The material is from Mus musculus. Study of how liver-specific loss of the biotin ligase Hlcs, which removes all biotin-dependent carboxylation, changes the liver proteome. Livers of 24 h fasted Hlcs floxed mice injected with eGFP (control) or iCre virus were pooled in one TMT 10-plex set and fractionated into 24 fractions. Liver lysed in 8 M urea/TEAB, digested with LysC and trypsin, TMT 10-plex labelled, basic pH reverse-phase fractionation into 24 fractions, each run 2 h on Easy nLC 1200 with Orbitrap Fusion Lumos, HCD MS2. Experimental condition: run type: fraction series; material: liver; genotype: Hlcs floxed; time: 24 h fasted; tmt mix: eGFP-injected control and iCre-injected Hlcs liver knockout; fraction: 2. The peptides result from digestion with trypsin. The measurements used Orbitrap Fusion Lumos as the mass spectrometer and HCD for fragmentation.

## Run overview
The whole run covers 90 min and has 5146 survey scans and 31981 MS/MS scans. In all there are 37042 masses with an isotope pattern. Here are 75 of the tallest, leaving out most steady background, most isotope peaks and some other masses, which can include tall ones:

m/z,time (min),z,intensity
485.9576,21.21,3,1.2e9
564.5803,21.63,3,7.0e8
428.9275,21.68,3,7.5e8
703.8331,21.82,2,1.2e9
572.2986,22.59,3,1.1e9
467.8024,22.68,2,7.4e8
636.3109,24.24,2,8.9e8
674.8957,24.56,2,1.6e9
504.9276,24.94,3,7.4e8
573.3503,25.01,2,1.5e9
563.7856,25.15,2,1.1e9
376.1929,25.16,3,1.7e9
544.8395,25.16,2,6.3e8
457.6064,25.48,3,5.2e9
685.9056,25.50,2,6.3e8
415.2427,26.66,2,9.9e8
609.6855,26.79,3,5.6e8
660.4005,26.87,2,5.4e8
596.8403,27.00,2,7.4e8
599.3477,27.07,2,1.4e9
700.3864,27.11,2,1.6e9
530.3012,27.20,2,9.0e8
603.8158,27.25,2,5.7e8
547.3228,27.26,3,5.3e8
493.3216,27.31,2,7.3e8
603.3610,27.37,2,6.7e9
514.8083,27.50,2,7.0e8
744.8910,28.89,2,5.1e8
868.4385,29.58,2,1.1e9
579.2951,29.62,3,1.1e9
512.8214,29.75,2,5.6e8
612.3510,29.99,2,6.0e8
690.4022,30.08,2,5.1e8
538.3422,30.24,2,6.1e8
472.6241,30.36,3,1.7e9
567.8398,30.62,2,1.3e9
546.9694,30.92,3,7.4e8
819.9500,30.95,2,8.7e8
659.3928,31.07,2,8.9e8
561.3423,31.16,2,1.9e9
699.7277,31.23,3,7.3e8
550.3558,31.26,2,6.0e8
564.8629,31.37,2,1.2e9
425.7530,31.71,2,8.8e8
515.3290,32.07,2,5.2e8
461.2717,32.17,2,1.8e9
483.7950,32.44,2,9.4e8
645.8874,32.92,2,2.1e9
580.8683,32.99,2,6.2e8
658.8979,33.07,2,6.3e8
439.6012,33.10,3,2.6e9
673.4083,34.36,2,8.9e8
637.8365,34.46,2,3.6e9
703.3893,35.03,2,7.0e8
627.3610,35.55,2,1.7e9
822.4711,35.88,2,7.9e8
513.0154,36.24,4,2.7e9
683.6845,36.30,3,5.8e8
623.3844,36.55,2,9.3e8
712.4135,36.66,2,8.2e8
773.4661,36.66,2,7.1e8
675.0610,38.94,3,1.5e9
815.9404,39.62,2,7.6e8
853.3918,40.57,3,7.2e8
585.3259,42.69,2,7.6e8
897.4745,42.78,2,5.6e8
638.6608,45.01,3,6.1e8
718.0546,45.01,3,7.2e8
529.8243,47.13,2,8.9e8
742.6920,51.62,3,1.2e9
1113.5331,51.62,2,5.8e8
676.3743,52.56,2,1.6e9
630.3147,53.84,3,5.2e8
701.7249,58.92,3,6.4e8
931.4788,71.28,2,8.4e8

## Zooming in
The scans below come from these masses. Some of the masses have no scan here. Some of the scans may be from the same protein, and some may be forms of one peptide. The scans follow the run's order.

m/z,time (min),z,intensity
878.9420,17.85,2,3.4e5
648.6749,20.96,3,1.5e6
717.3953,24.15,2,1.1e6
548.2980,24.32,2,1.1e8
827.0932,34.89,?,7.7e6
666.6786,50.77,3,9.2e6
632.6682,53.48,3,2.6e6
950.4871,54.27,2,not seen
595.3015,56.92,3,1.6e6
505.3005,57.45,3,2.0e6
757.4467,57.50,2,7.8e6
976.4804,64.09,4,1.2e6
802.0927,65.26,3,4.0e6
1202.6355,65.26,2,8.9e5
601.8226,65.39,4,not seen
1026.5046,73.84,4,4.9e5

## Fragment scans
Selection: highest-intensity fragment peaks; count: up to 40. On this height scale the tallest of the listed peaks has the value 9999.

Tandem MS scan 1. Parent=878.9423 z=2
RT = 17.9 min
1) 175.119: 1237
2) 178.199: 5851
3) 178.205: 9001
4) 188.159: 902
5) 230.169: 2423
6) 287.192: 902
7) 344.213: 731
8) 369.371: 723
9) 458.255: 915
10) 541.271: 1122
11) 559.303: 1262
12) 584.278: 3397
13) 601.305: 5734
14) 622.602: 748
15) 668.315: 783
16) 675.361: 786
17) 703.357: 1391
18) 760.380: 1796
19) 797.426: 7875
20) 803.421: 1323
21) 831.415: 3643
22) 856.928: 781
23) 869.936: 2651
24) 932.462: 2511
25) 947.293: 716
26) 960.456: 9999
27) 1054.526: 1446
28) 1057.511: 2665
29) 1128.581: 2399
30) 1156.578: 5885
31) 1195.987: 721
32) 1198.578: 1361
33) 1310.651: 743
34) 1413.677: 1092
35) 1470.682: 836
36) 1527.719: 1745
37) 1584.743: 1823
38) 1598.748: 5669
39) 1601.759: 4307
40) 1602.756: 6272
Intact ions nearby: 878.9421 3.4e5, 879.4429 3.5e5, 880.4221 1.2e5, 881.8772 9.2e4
Annotated peaks:
m/z 175.119: y1
m/z 230.169: tag ion
m/z 287.192: b1
m/z 344.213: b2
m/z 458.255: b4
m/z 559.303: b5
m/z 584.278: y6-NH3
m/z 601.305: y6
m/z 675.361: a7
m/z 703.357: b7
m/z 760.380: b8
m/z 797.426: y8
m/z 803.421: a9
m/z 831.415: b9
m/z 869.936: parent-H2O²⁺
m/z 932.462: a10
m/z 960.456: b10
m/z 1054.526: y11
m/z 1057.511: b11
m/z 1128.581: a12
m/z 1156.578: b12
m/z 1198.578: y13
m/z 1310.651: b14
m/z 1413.677: y16
m/z 1470.682: y17
Peptide call: [+229.1629]-GGGGTGSGAEPVPGASNR (99%)

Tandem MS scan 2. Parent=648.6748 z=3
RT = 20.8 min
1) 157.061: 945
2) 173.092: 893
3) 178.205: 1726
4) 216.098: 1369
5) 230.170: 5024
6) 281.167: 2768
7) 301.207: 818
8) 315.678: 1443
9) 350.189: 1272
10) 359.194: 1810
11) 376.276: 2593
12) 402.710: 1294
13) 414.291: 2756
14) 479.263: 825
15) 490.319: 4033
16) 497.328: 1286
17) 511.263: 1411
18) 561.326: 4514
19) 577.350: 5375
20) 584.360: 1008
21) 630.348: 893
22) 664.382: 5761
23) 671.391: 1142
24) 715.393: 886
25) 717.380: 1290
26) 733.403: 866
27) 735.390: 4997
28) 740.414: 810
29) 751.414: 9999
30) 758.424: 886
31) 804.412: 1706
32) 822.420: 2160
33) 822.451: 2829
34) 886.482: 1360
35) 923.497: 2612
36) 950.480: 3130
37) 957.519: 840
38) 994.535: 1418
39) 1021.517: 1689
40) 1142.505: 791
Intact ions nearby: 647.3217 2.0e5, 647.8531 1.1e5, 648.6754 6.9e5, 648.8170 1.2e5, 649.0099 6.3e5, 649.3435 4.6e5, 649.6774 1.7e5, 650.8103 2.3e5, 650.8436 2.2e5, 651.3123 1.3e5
Annotated peaks:
m/z 173.092: int(AT)
m/z 216.098: int(SQ)
m/z 230.170: tag ion
m/z 301.207: b1
m/z 376.276: y1
m/z 414.291: b2
m/z 490.319: y2
m/z 497.328: b3-CH4SO
m/z 561.326: b3
m/z 577.350: y3
m/z 584.360: b4-CH4SO
m/z 630.348: b4-H2O
m/z 664.382: y4
m/z 671.391: b5-CH4SO
m/z 717.380: b5-H2O
m/z 733.403: y5-H2O
m/z 735.390: b5
m/z 751.414: y5
m/z 758.424: b6-CH4SO
m/z 804.412: b6-H2O
m/z 822.420: b6
m/z 822.451: y6
m/z 886.482: b7-CH4SO
m/z 923.497: y7
m/z 950.480: b7
m/z 957.519: b8-CH4SO
m/z 994.535: y8
m/z 1021.517: b8
Peptide call: [+229.1629]-ALM[+15.9949]SSSQATASSSNK[+229.1629] (99%)

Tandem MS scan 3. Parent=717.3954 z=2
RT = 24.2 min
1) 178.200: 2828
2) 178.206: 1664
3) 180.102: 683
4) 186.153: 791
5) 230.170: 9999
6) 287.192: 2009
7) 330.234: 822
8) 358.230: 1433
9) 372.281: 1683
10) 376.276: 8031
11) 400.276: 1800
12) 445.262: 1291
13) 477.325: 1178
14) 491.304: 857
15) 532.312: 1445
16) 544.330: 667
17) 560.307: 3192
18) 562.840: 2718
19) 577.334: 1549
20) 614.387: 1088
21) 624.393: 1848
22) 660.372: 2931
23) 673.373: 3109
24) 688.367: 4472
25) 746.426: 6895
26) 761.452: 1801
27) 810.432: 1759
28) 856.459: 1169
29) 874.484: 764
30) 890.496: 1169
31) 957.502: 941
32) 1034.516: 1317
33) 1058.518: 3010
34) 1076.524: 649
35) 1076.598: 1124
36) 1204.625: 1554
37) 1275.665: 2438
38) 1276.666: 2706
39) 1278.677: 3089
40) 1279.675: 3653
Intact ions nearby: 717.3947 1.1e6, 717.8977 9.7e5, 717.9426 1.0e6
Annotated peaks:
m/z 230.170: tag ion
m/z 287.192: b1
m/z 372.281: a2
m/z 376.276: y1
m/z 400.276: b2
m/z 491.304: y2
m/z 532.312: a3
m/z 560.307: b3
m/z 660.372: a4
m/z 688.367: b4
m/z 746.426: y5
m/z 856.459: b6
m/z 874.484: y6
m/z 1034.516: y7
m/z 1058.518: b8
Peptide call: [+229.1629]-GLC[+57.0215]QPASDK[+229.1629] (99%)

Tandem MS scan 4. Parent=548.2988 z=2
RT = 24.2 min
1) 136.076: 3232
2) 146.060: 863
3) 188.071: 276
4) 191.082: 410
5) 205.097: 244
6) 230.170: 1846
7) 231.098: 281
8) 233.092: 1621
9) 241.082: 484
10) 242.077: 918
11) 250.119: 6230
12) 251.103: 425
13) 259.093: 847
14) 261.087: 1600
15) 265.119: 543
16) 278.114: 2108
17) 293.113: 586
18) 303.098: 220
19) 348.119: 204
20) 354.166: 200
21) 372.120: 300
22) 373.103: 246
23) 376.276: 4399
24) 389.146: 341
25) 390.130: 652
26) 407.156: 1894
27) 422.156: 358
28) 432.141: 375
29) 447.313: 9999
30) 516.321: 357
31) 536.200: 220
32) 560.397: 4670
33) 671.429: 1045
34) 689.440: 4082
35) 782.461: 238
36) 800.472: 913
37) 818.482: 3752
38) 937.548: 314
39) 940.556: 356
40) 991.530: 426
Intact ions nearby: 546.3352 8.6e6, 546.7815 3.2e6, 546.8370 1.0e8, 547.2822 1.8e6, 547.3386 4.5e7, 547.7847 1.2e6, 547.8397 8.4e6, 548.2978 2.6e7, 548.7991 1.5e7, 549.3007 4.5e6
Annotated peaks:
m/z 136.076: immonium Y
m/z 230.170: tag ion
m/z 231.098: int(EE-CO)
m/z 241.082: int(EE-H2O)
m/z 250.119: a2
m/z 259.093: int(EE)
m/z 261.087: b2-NH3
m/z 265.119: int(YE-CO)
m/z 278.114: b2
m/z 293.113: int(YE)
m/z 376.276: y1
m/z 389.146: b3-H2O
m/z 390.130: b3-NH3
m/z 407.156: b3
m/z 422.156: int(YEE)
m/z 447.313: y2
m/z 536.200: b4
m/z 560.397: y3
m/z 671.429: y4-H2O
m/z 689.440: y4
m/z 800.472: y5-H2O
m/z 818.482: y5
Peptide call: NYEEIAK[+229.1629] (99%)

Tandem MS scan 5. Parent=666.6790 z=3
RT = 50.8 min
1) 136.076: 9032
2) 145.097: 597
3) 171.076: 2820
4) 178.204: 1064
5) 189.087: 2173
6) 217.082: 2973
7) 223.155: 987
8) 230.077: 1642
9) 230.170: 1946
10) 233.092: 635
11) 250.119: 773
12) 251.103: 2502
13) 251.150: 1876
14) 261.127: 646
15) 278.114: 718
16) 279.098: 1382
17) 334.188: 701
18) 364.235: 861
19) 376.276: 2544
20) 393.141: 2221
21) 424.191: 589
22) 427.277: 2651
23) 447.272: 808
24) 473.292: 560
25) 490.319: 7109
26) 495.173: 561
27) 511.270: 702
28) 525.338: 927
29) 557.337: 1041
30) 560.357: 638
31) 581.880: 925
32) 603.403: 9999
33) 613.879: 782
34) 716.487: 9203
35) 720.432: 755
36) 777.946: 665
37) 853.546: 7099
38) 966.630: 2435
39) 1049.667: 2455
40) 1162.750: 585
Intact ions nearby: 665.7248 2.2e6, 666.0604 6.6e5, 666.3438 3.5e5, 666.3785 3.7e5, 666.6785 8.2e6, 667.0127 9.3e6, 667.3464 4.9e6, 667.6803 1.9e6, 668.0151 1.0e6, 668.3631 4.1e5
Annotated peaks:
m/z 136.076: immonium Y
m/z 189.087: a2
m/z 217.082: b2
m/z 223.155: int(IH-CO)
m/z 230.077: int(DN)
m/z 230.170: tag ion
m/z 250.119: int(NY-CO)
m/z 251.103: int(DY-CO)
m/z 251.150: int(IH)
m/z 261.127: int(IM[+15.9949])
m/z 278.114: int(NY)
m/z 279.098: int(DY)
m/z 364.235: int(IHL)
m/z 376.276: y1
m/z 393.141: int(YDN)
m/z 424.191: int(YIM[+15.9949])
m/z 427.277: y5²⁺
m/z 473.292: y2-NH3
m/z 490.319: y2
m/z 495.173: b4
m/z 511.270: int(IM[+15.9949]IH)
m/z 525.338: y7-CH4SO²⁺
m/z 557.337: y7²⁺
m/z 581.880: y8-CH4SO²⁺
m/z 603.403: y3
m/z 613.879: y8²⁺
m/z 716.487: y4
m/z 853.546: y5
m/z 966.630: y6
m/z 1049.667: y7-CH4SO
m/z 1162.750: y8-CH4SO
Peptide call: TDYDNYIM[+15.9949]IHLINK[+229.1629] (99%)

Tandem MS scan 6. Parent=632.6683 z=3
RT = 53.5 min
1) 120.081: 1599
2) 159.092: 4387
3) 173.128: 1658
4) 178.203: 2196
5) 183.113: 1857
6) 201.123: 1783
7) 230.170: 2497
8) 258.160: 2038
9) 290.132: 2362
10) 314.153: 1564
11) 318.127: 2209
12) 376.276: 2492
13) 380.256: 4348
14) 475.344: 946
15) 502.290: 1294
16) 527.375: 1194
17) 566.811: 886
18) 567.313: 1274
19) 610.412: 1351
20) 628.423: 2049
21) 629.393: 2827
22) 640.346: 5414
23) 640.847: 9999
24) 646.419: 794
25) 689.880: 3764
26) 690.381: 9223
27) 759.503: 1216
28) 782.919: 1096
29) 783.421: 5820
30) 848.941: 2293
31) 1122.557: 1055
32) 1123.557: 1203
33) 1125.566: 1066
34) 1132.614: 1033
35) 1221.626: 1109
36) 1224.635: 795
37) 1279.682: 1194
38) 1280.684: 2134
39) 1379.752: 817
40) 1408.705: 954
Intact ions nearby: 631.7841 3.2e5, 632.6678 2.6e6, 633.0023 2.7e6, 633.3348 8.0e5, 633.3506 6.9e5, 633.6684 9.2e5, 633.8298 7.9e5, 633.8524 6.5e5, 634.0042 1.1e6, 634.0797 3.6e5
Annotated peaks:
m/z 120.081: immonium F
m/z 159.092: immonium W
m/z 173.128: a2
m/z 183.113: b2-H2O
m/z 201.123: b2
m/z 230.170: tag ion
m/z 290.132: int(MW-CO)
m/z 314.153: b3-H2O
m/z 318.127: int(MW)
m/z 376.276: y1
m/z 380.256: y5²⁺
m/z 502.290: y7²⁺
m/z 566.811: y8²⁺
m/z 629.393: y4-NH3
m/z 640.346: y9²⁺
m/z 646.419: y4
m/z 689.880: y10²⁺
m/z 759.503: y5
m/z 782.919: y11²⁺
m/z 1132.614: y8
m/z 1279.682: y9
Peptide call: VTMWVFEEDIGGRK[+229.1629] (99%)

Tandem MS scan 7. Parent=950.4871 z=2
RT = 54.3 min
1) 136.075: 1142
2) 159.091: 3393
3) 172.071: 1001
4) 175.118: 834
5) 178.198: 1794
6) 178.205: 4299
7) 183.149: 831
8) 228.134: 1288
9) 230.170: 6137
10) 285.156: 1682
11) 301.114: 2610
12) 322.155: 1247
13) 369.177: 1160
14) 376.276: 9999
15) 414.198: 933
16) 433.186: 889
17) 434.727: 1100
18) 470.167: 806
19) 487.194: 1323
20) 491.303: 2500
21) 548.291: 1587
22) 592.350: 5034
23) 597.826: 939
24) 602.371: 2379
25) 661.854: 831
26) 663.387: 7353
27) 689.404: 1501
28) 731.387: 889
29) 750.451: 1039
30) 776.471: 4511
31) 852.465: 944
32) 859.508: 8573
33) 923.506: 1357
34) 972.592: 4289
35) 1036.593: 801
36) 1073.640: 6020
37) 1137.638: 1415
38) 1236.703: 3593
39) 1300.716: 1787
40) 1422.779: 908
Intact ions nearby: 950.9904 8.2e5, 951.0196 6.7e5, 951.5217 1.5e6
Annotated peaks:
m/z 136.075: immonium Y
m/z 159.091: immonium W
m/z 172.071: int(NG)
m/z 228.134: b2
m/z 230.170: tag ion
m/z 285.156: b3
m/z 301.114: int(NGE)
m/z 376.276: y1
m/z 414.198: b4
m/z 487.194: int(NGEW)
m/z 491.303: y2
m/z 592.350: y3
m/z 663.387: y4
m/z 776.471: y5
m/z 859.508: y6-CH4SO
m/z 923.506: y6
m/z 972.592: y7-CH4SO
m/z 1036.593: y7
m/z 1073.640: y8-CH4SO
m/z 1137.638: y8
m/z 1236.703: y9-CH4SO
m/z 1422.779: y10-CH4SO
Peptide call: INGEWYTIM[+15.9949]LATDK[+229.1629] (99%)

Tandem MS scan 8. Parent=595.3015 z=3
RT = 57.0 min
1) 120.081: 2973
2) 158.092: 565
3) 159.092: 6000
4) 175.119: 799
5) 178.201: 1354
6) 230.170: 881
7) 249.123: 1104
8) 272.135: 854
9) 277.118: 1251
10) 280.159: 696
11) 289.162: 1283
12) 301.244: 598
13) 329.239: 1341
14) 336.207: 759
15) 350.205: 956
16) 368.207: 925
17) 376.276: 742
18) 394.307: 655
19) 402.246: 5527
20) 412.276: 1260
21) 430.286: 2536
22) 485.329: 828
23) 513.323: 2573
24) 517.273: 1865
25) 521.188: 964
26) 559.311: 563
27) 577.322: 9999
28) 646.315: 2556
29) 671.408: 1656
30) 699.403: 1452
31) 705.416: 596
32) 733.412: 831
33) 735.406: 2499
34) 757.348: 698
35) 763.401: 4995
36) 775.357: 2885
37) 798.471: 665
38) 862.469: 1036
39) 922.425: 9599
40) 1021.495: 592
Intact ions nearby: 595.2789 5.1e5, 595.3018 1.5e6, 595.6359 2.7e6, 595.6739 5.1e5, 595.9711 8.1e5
Annotated peaks:
m/z 120.081: immonium F
m/z 158.092: y1-NH3
m/z 159.092: immonium W
m/z 175.119: y1
m/z 230.170: tag ion
m/z 249.123: int(FE-CO)
m/z 272.135: y3-NH3
m/z 277.118: int(FE)
m/z 289.162: y3
m/z 301.244: a1
m/z 329.239: b1
m/z 402.246: y4
m/z 412.276: b2-H2O
m/z 430.286: b2
m/z 513.323: b3-CH4SO
m/z 517.273: y5
m/z 521.188: int(FEED)
m/z 559.311: b3-H2O
m/z 577.322: b3
m/z 646.315: y6
m/z 699.403: b4-CH4SO
m/z 735.406: a4
m/z 757.348: y7-H2O
m/z 763.401: b4
m/z 775.357: y7
m/z 798.471: b5-CH4SO
m/z 862.469: b5
m/z 922.425: y8
m/z 1021.495: y9
Peptide call: [+229.1629]-VTM[+15.9949]WVFEEDIGGR (99%)

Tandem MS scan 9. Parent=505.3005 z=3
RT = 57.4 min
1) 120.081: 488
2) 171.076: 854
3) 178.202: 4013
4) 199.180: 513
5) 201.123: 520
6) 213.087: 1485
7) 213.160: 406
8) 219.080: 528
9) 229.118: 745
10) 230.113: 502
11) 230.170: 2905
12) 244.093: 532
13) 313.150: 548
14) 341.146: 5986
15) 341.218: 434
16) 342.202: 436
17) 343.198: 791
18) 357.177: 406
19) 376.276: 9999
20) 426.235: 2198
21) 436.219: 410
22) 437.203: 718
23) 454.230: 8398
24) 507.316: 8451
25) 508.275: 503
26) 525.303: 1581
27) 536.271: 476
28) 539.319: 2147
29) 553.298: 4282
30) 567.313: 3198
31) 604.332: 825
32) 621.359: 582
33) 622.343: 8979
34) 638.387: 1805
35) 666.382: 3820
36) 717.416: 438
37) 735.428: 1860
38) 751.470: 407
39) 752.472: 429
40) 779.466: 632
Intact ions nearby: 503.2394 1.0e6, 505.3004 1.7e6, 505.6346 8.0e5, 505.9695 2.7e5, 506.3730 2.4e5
Annotated peaks:
m/z 201.123: int(LD-CO)
m/z 213.087: int(PD)
m/z 213.160: int(LV)
m/z 229.118: int(LD)
m/z 230.170: tag ion
m/z 244.093: int(DQ)
m/z 341.146: int(PDQ)
m/z 341.218: int(QLV)
m/z 342.202: int(ILD)
m/z 357.177: int(DQL)
m/z 376.276: y1
m/z 426.235: a4
m/z 436.219: b4-H2O
m/z 437.203: b4-NH3
m/z 454.230: b4
m/z 507.316: y2
m/z 539.319: a5
m/z 553.298: int(PDQLV)
m/z 567.313: b5
m/z 604.332: y3-H2O
m/z 622.343: y3
m/z 638.387: a6
m/z 666.382: b6
m/z 717.416: y4-H2O
m/z 735.428: y4
m/z 751.470: a7
m/z 779.466: b7
Peptide call: IPDQLVILDMK[+229.1629] (99%)

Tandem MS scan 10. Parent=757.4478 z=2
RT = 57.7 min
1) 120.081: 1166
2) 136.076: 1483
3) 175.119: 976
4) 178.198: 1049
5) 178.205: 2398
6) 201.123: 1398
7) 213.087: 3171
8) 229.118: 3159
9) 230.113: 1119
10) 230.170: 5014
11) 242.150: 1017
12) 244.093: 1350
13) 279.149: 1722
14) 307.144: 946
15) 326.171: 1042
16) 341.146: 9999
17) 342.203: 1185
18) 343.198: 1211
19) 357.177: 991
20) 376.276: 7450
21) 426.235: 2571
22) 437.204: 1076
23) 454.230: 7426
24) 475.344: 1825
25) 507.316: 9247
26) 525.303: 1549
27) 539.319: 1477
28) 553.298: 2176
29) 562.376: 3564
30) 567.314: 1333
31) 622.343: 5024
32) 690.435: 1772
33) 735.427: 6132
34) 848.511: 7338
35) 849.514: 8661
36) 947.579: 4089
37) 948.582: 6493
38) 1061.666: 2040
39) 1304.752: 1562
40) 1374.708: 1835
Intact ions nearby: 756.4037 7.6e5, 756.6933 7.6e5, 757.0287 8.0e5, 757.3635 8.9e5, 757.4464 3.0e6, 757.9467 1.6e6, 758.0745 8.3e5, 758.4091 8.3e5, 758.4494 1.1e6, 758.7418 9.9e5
Same neutral mass as scan 9, at another charge and at about the same time. The peaks in common include that scan's b4, b5, y1, y2, y3 and y4.
Annotated peaks:
m/z 201.123: int(LD-CO)
m/z 213.087: int(PD)
m/z 229.118: int(LD)
m/z 230.170: tag ion
m/z 242.150: int(QL)
m/z 244.093: int(DQ)
m/z 326.171: b3
m/z 341.146: int(PDQ)
m/z 342.203: int(ILD)
m/z 357.177: int(DQL)
m/z 376.276: y1
m/z 426.235: a4
m/z 437.204: b4-NH3
m/z 454.230: b4
m/z 507.316: y2
m/z 539.319: a5
m/z 553.298: int(PDQLV)
m/z 567.314: b5
m/z 622.343: y3
m/z 735.427: y4
m/z 848.511: y5
m/z 947.579: y6
Peptide call: IPDQLVILDMK[+229.1629] (99%)

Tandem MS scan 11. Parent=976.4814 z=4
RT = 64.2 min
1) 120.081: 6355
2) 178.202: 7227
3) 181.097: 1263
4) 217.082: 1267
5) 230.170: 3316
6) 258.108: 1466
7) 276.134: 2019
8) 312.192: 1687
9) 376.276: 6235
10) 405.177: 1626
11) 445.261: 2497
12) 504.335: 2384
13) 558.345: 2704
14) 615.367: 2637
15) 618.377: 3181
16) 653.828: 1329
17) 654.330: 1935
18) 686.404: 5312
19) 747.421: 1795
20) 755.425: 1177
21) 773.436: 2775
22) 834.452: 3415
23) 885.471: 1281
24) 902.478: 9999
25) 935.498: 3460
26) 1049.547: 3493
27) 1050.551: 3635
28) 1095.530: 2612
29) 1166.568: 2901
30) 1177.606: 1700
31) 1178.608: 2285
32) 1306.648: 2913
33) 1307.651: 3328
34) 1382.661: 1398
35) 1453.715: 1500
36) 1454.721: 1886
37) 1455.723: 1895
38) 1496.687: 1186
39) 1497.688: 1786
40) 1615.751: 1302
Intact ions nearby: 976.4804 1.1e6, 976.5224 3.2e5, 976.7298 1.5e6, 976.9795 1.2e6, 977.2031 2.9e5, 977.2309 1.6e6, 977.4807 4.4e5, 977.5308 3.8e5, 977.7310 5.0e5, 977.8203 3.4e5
Annotated peaks:
m/z 120.081: immonium F
m/z 217.082: int(SE)
m/z 230.170: tag ion
m/z 258.108: int(QE)
m/z 276.134: int(FQ)
m/z 312.192: int(PTI)
m/z 376.276: y1
m/z 405.177: int(EFQ)
m/z 445.261: b2
m/z 504.335: y2
m/z 558.345: b3
m/z 615.367: b4
m/z 618.377: y3
m/z 686.404: b5
m/z 747.421: y4
m/z 755.425: b6-H2O
m/z 773.436: b6
m/z 834.452: y5
m/z 902.478: b7
m/z 935.498: y6
m/z 1049.547: b8
m/z 1050.551: b8 iso1
m/z 1095.530: y7
m/z 1166.568: y8
m/z 1177.606: b9
m/z 1178.608: b9 iso1
m/z 1306.648: b10
m/z 1307.651: b10 iso1
m/z 1453.715: b11
m/z 1454.721: b11 iso1
m/z 1455.723: b11 iso2
m/z 1496.687: y11
m/z 1497.688: y11 iso1
Peptide call: [+229.1629]-SQIGASEFQEFC[+57.0215]PTILQQLDSQAC[+57.0215]TSENQK[+229.1629] (99%)

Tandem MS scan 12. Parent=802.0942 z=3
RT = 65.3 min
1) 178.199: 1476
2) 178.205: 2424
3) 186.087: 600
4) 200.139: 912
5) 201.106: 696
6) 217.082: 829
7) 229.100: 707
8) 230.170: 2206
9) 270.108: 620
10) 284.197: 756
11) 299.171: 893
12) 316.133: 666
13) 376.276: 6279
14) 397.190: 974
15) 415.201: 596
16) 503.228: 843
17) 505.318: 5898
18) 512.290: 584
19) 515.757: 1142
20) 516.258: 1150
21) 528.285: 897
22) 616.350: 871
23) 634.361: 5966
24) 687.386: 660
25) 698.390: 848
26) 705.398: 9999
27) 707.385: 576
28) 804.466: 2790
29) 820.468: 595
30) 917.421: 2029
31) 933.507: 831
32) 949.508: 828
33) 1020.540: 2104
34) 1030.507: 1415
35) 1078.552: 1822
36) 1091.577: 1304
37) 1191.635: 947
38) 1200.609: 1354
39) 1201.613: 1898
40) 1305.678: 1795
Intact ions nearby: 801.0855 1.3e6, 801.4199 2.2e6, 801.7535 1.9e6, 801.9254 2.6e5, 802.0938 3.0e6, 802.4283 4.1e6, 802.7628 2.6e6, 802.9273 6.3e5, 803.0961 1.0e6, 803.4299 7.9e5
Annotated peaks:
m/z 186.087: int(AN)
m/z 201.106: int(PM-CO)
m/z 217.082: int(SE)
m/z 229.100: int(PM)
m/z 230.170: tag ion
m/z 284.197: b3
m/z 299.171: int(ANI)
m/z 316.133: int(PMS)
m/z 376.276: y1
m/z 415.201: int(PMSV)
m/z 505.318: y2
m/z 512.290: b5
m/z 528.285: int(PMSVL)
m/z 616.350: y3-H2O
m/z 634.361: y3
m/z 687.386: y4-H2O
m/z 698.390: b7
m/z 705.398: y4
m/z 804.466: y5
m/z 933.507: y6
m/z 1020.540: y7
m/z 1091.577: y8
m/z 1200.609: b12
m/z 1201.613: b12 iso1
Peptide call: LGIPMSVLM[+15.9949]GANIASEVAEEK[+229.1629] (95%)

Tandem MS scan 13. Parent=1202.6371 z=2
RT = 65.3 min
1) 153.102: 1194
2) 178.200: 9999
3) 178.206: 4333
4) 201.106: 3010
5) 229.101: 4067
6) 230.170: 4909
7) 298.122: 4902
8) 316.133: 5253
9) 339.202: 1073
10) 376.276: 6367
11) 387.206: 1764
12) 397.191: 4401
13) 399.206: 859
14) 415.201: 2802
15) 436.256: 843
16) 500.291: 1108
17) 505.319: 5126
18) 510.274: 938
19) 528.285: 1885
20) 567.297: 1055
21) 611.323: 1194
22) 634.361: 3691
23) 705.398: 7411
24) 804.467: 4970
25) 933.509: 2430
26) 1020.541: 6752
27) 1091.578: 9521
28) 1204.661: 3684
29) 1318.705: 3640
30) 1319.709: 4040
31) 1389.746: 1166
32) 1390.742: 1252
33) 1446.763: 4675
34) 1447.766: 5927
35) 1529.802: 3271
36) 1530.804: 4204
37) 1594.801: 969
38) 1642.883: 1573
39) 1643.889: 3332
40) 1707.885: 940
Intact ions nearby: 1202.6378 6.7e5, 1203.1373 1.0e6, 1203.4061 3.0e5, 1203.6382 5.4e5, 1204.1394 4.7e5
The same neutral mass as scan 12, in a different charge state and at about the same time. A modification may sit on another residue here, which would move the fragments between the two sites. Shared peaks include scan 12's y1, y2, y3, y4, y5, y6, y7 and y8.
Annotated peaks:
m/z 153.102: b2-H2O
m/z 230.170: tag ion
m/z 376.276: y1
m/z 415.201: int(GIPM[+15.9949])
m/z 500.291: a5
m/z 505.319: y2
m/z 510.274: b5-H2O
m/z 528.285: b5
m/z 634.361: y3
m/z 705.398: y4
m/z 804.467: y5
m/z 933.509: y6
m/z 1020.541: y7
m/z 1091.578: y8
m/z 1204.661: y9
m/z 1318.705: y10
m/z 1319.709: y10 iso1
m/z 1389.746: y11
m/z 1390.742: y11 iso1
m/z 1446.763: y12
m/z 1447.766: y12 iso1
Peptide call: LGIPM[+15.9949]SVLMGANIASEVAEEK[+229.1629] (90%); else LGIPMSVLM[+15.9949]GANIASEVAEEK[+229.1629] (5%)

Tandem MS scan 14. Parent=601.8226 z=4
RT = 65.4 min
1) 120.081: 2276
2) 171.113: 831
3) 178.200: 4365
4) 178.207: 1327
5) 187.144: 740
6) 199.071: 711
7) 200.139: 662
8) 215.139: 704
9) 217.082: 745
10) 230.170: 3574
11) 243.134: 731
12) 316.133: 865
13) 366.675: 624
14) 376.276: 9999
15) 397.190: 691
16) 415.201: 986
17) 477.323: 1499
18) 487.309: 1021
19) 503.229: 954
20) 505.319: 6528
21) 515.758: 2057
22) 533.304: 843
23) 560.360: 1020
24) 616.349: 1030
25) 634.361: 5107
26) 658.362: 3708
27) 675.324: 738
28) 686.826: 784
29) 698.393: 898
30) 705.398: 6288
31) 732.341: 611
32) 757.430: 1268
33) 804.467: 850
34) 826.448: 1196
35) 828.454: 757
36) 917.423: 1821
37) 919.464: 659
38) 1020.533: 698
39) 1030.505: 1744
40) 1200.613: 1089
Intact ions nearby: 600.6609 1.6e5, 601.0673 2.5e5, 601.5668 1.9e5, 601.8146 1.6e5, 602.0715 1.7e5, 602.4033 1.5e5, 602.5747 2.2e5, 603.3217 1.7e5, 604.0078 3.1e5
The same neutral mass as scan 12, at another charge and at about the same time. Recurring here: that scan's b7, b12, y1, y2, y3, y4, y5 and y7.
Annotated peaks:
m/z 171.113: b2
m/z 199.071: int(SE-H2O)
m/z 217.082: int(SE)
m/z 230.170: tag ion
m/z 316.133: int(PMS)
m/z 376.276: y1
m/z 415.201: int(PMSV)
m/z 487.309: y2-H2O
m/z 505.319: y2
m/z 616.349: y3-H2O
m/z 634.361: y3
m/z 675.324: int(PMSVLM[+15.9949])
m/z 698.393: b7
m/z 705.398: y4
m/z 804.467: y5
m/z 1020.533: y7
m/z 1200.613: b12
Peptide call: LGIPMSVLM[+15.9949]GANIASEVAEEK[+229.1629] (80%); else LGIPM[+15.9949]SVLMGANIASEVAEEK[+229.1629] (10%)

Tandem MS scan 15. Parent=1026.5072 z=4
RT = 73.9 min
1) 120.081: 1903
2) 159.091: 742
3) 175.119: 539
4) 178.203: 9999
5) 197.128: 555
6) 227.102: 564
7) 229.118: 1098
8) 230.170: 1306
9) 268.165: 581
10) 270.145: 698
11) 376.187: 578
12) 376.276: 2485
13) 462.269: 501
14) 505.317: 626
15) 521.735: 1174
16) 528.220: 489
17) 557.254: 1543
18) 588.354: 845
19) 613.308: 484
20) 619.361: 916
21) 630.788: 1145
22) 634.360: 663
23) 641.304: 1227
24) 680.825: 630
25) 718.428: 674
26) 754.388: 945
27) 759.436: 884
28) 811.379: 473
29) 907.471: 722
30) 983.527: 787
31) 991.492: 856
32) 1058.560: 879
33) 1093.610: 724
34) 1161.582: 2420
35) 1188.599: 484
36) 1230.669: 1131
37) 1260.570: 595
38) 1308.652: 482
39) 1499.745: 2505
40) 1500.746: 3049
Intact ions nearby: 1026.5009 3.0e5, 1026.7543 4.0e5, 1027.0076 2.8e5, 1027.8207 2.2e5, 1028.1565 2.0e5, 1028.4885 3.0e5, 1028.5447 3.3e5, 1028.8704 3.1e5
Annotated peaks: no ion series assigned
Peptide call: unassigned

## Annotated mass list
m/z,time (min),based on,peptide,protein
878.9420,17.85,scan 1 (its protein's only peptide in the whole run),[+229.1629]-GGGGTGSGAEPVPGASNR,Unc119 (rests on one peptide)
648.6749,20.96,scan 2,[+229.1629]-ALM[+15.9949]SSSQATASSSNK[+229.1629],Ecpas
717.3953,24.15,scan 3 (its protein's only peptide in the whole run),[+229.1629]-GLC[+57.0215]QPASDK[+229.1629],Dph1 (rests on one peptide)
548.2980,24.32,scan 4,NYEEIAK[+229.1629],Tmed10
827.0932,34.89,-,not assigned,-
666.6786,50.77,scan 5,TDYDNYIM[+15.9949]IHLINK[+229.1629],Mup20 (or a close relative)
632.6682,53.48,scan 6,VTMWVFEEDIGGRK[+229.1629],Gpd1
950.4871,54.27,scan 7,INGEWYTIM[+15.9949]LATDK[+229.1629],Mup20
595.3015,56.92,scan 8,[+229.1629]-VTM[+15.9949]WVFEEDIGGR,Gpd1
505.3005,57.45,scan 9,IPDQLVILDMK[+229.1629],Tmed10
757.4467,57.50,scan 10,IPDQLVILDMK[+229.1629],Tmed10
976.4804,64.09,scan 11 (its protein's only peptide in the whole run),[+229.1629]-SQIGASEFQEFC[+57.0215]PTILQQLDSQAC[+57.0215]TSENQK[+229.1629],Slc39a14 (rests on one peptide)
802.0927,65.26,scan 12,LGIPMSVLM[+15.9949]GANIASEVAEEK[+229.1629],Gpd1
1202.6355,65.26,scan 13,LGIPM[+15.9949]SVLMGANIASEVAEEK[+229.1629] (site uncertain),Gpd1
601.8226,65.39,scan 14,LGIPMSVLM[+15.9949]GANIASEVAEEK[+229.1629] (site uncertain),Gpd1
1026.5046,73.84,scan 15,not assigned,-

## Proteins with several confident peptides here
- Scans 4, 9 and 10: 2 peptides of Transmembrane emp24 domain-containing protein 10 (Tmed10, Q9D1D4). These scans cover residues 117-127 and 134-140 of its 219 residues.
- Scans 5 and 7: 2 peptides of Major urinary protein 20 (Mup20, Q5FW60). These scans cover residues 34-47 and 114-127 of its 181 residues. 1 of the peptides could also come from a close relative.
- Scans 6, 8, 12, 13 and 14: 3 peptides of Glycerol-3-phosphate dehydrogenase [NAD(+)], cytoplasmic (Gpd1, P13707). These scans cover residues 36-49 and 140-160 of its 349 residues.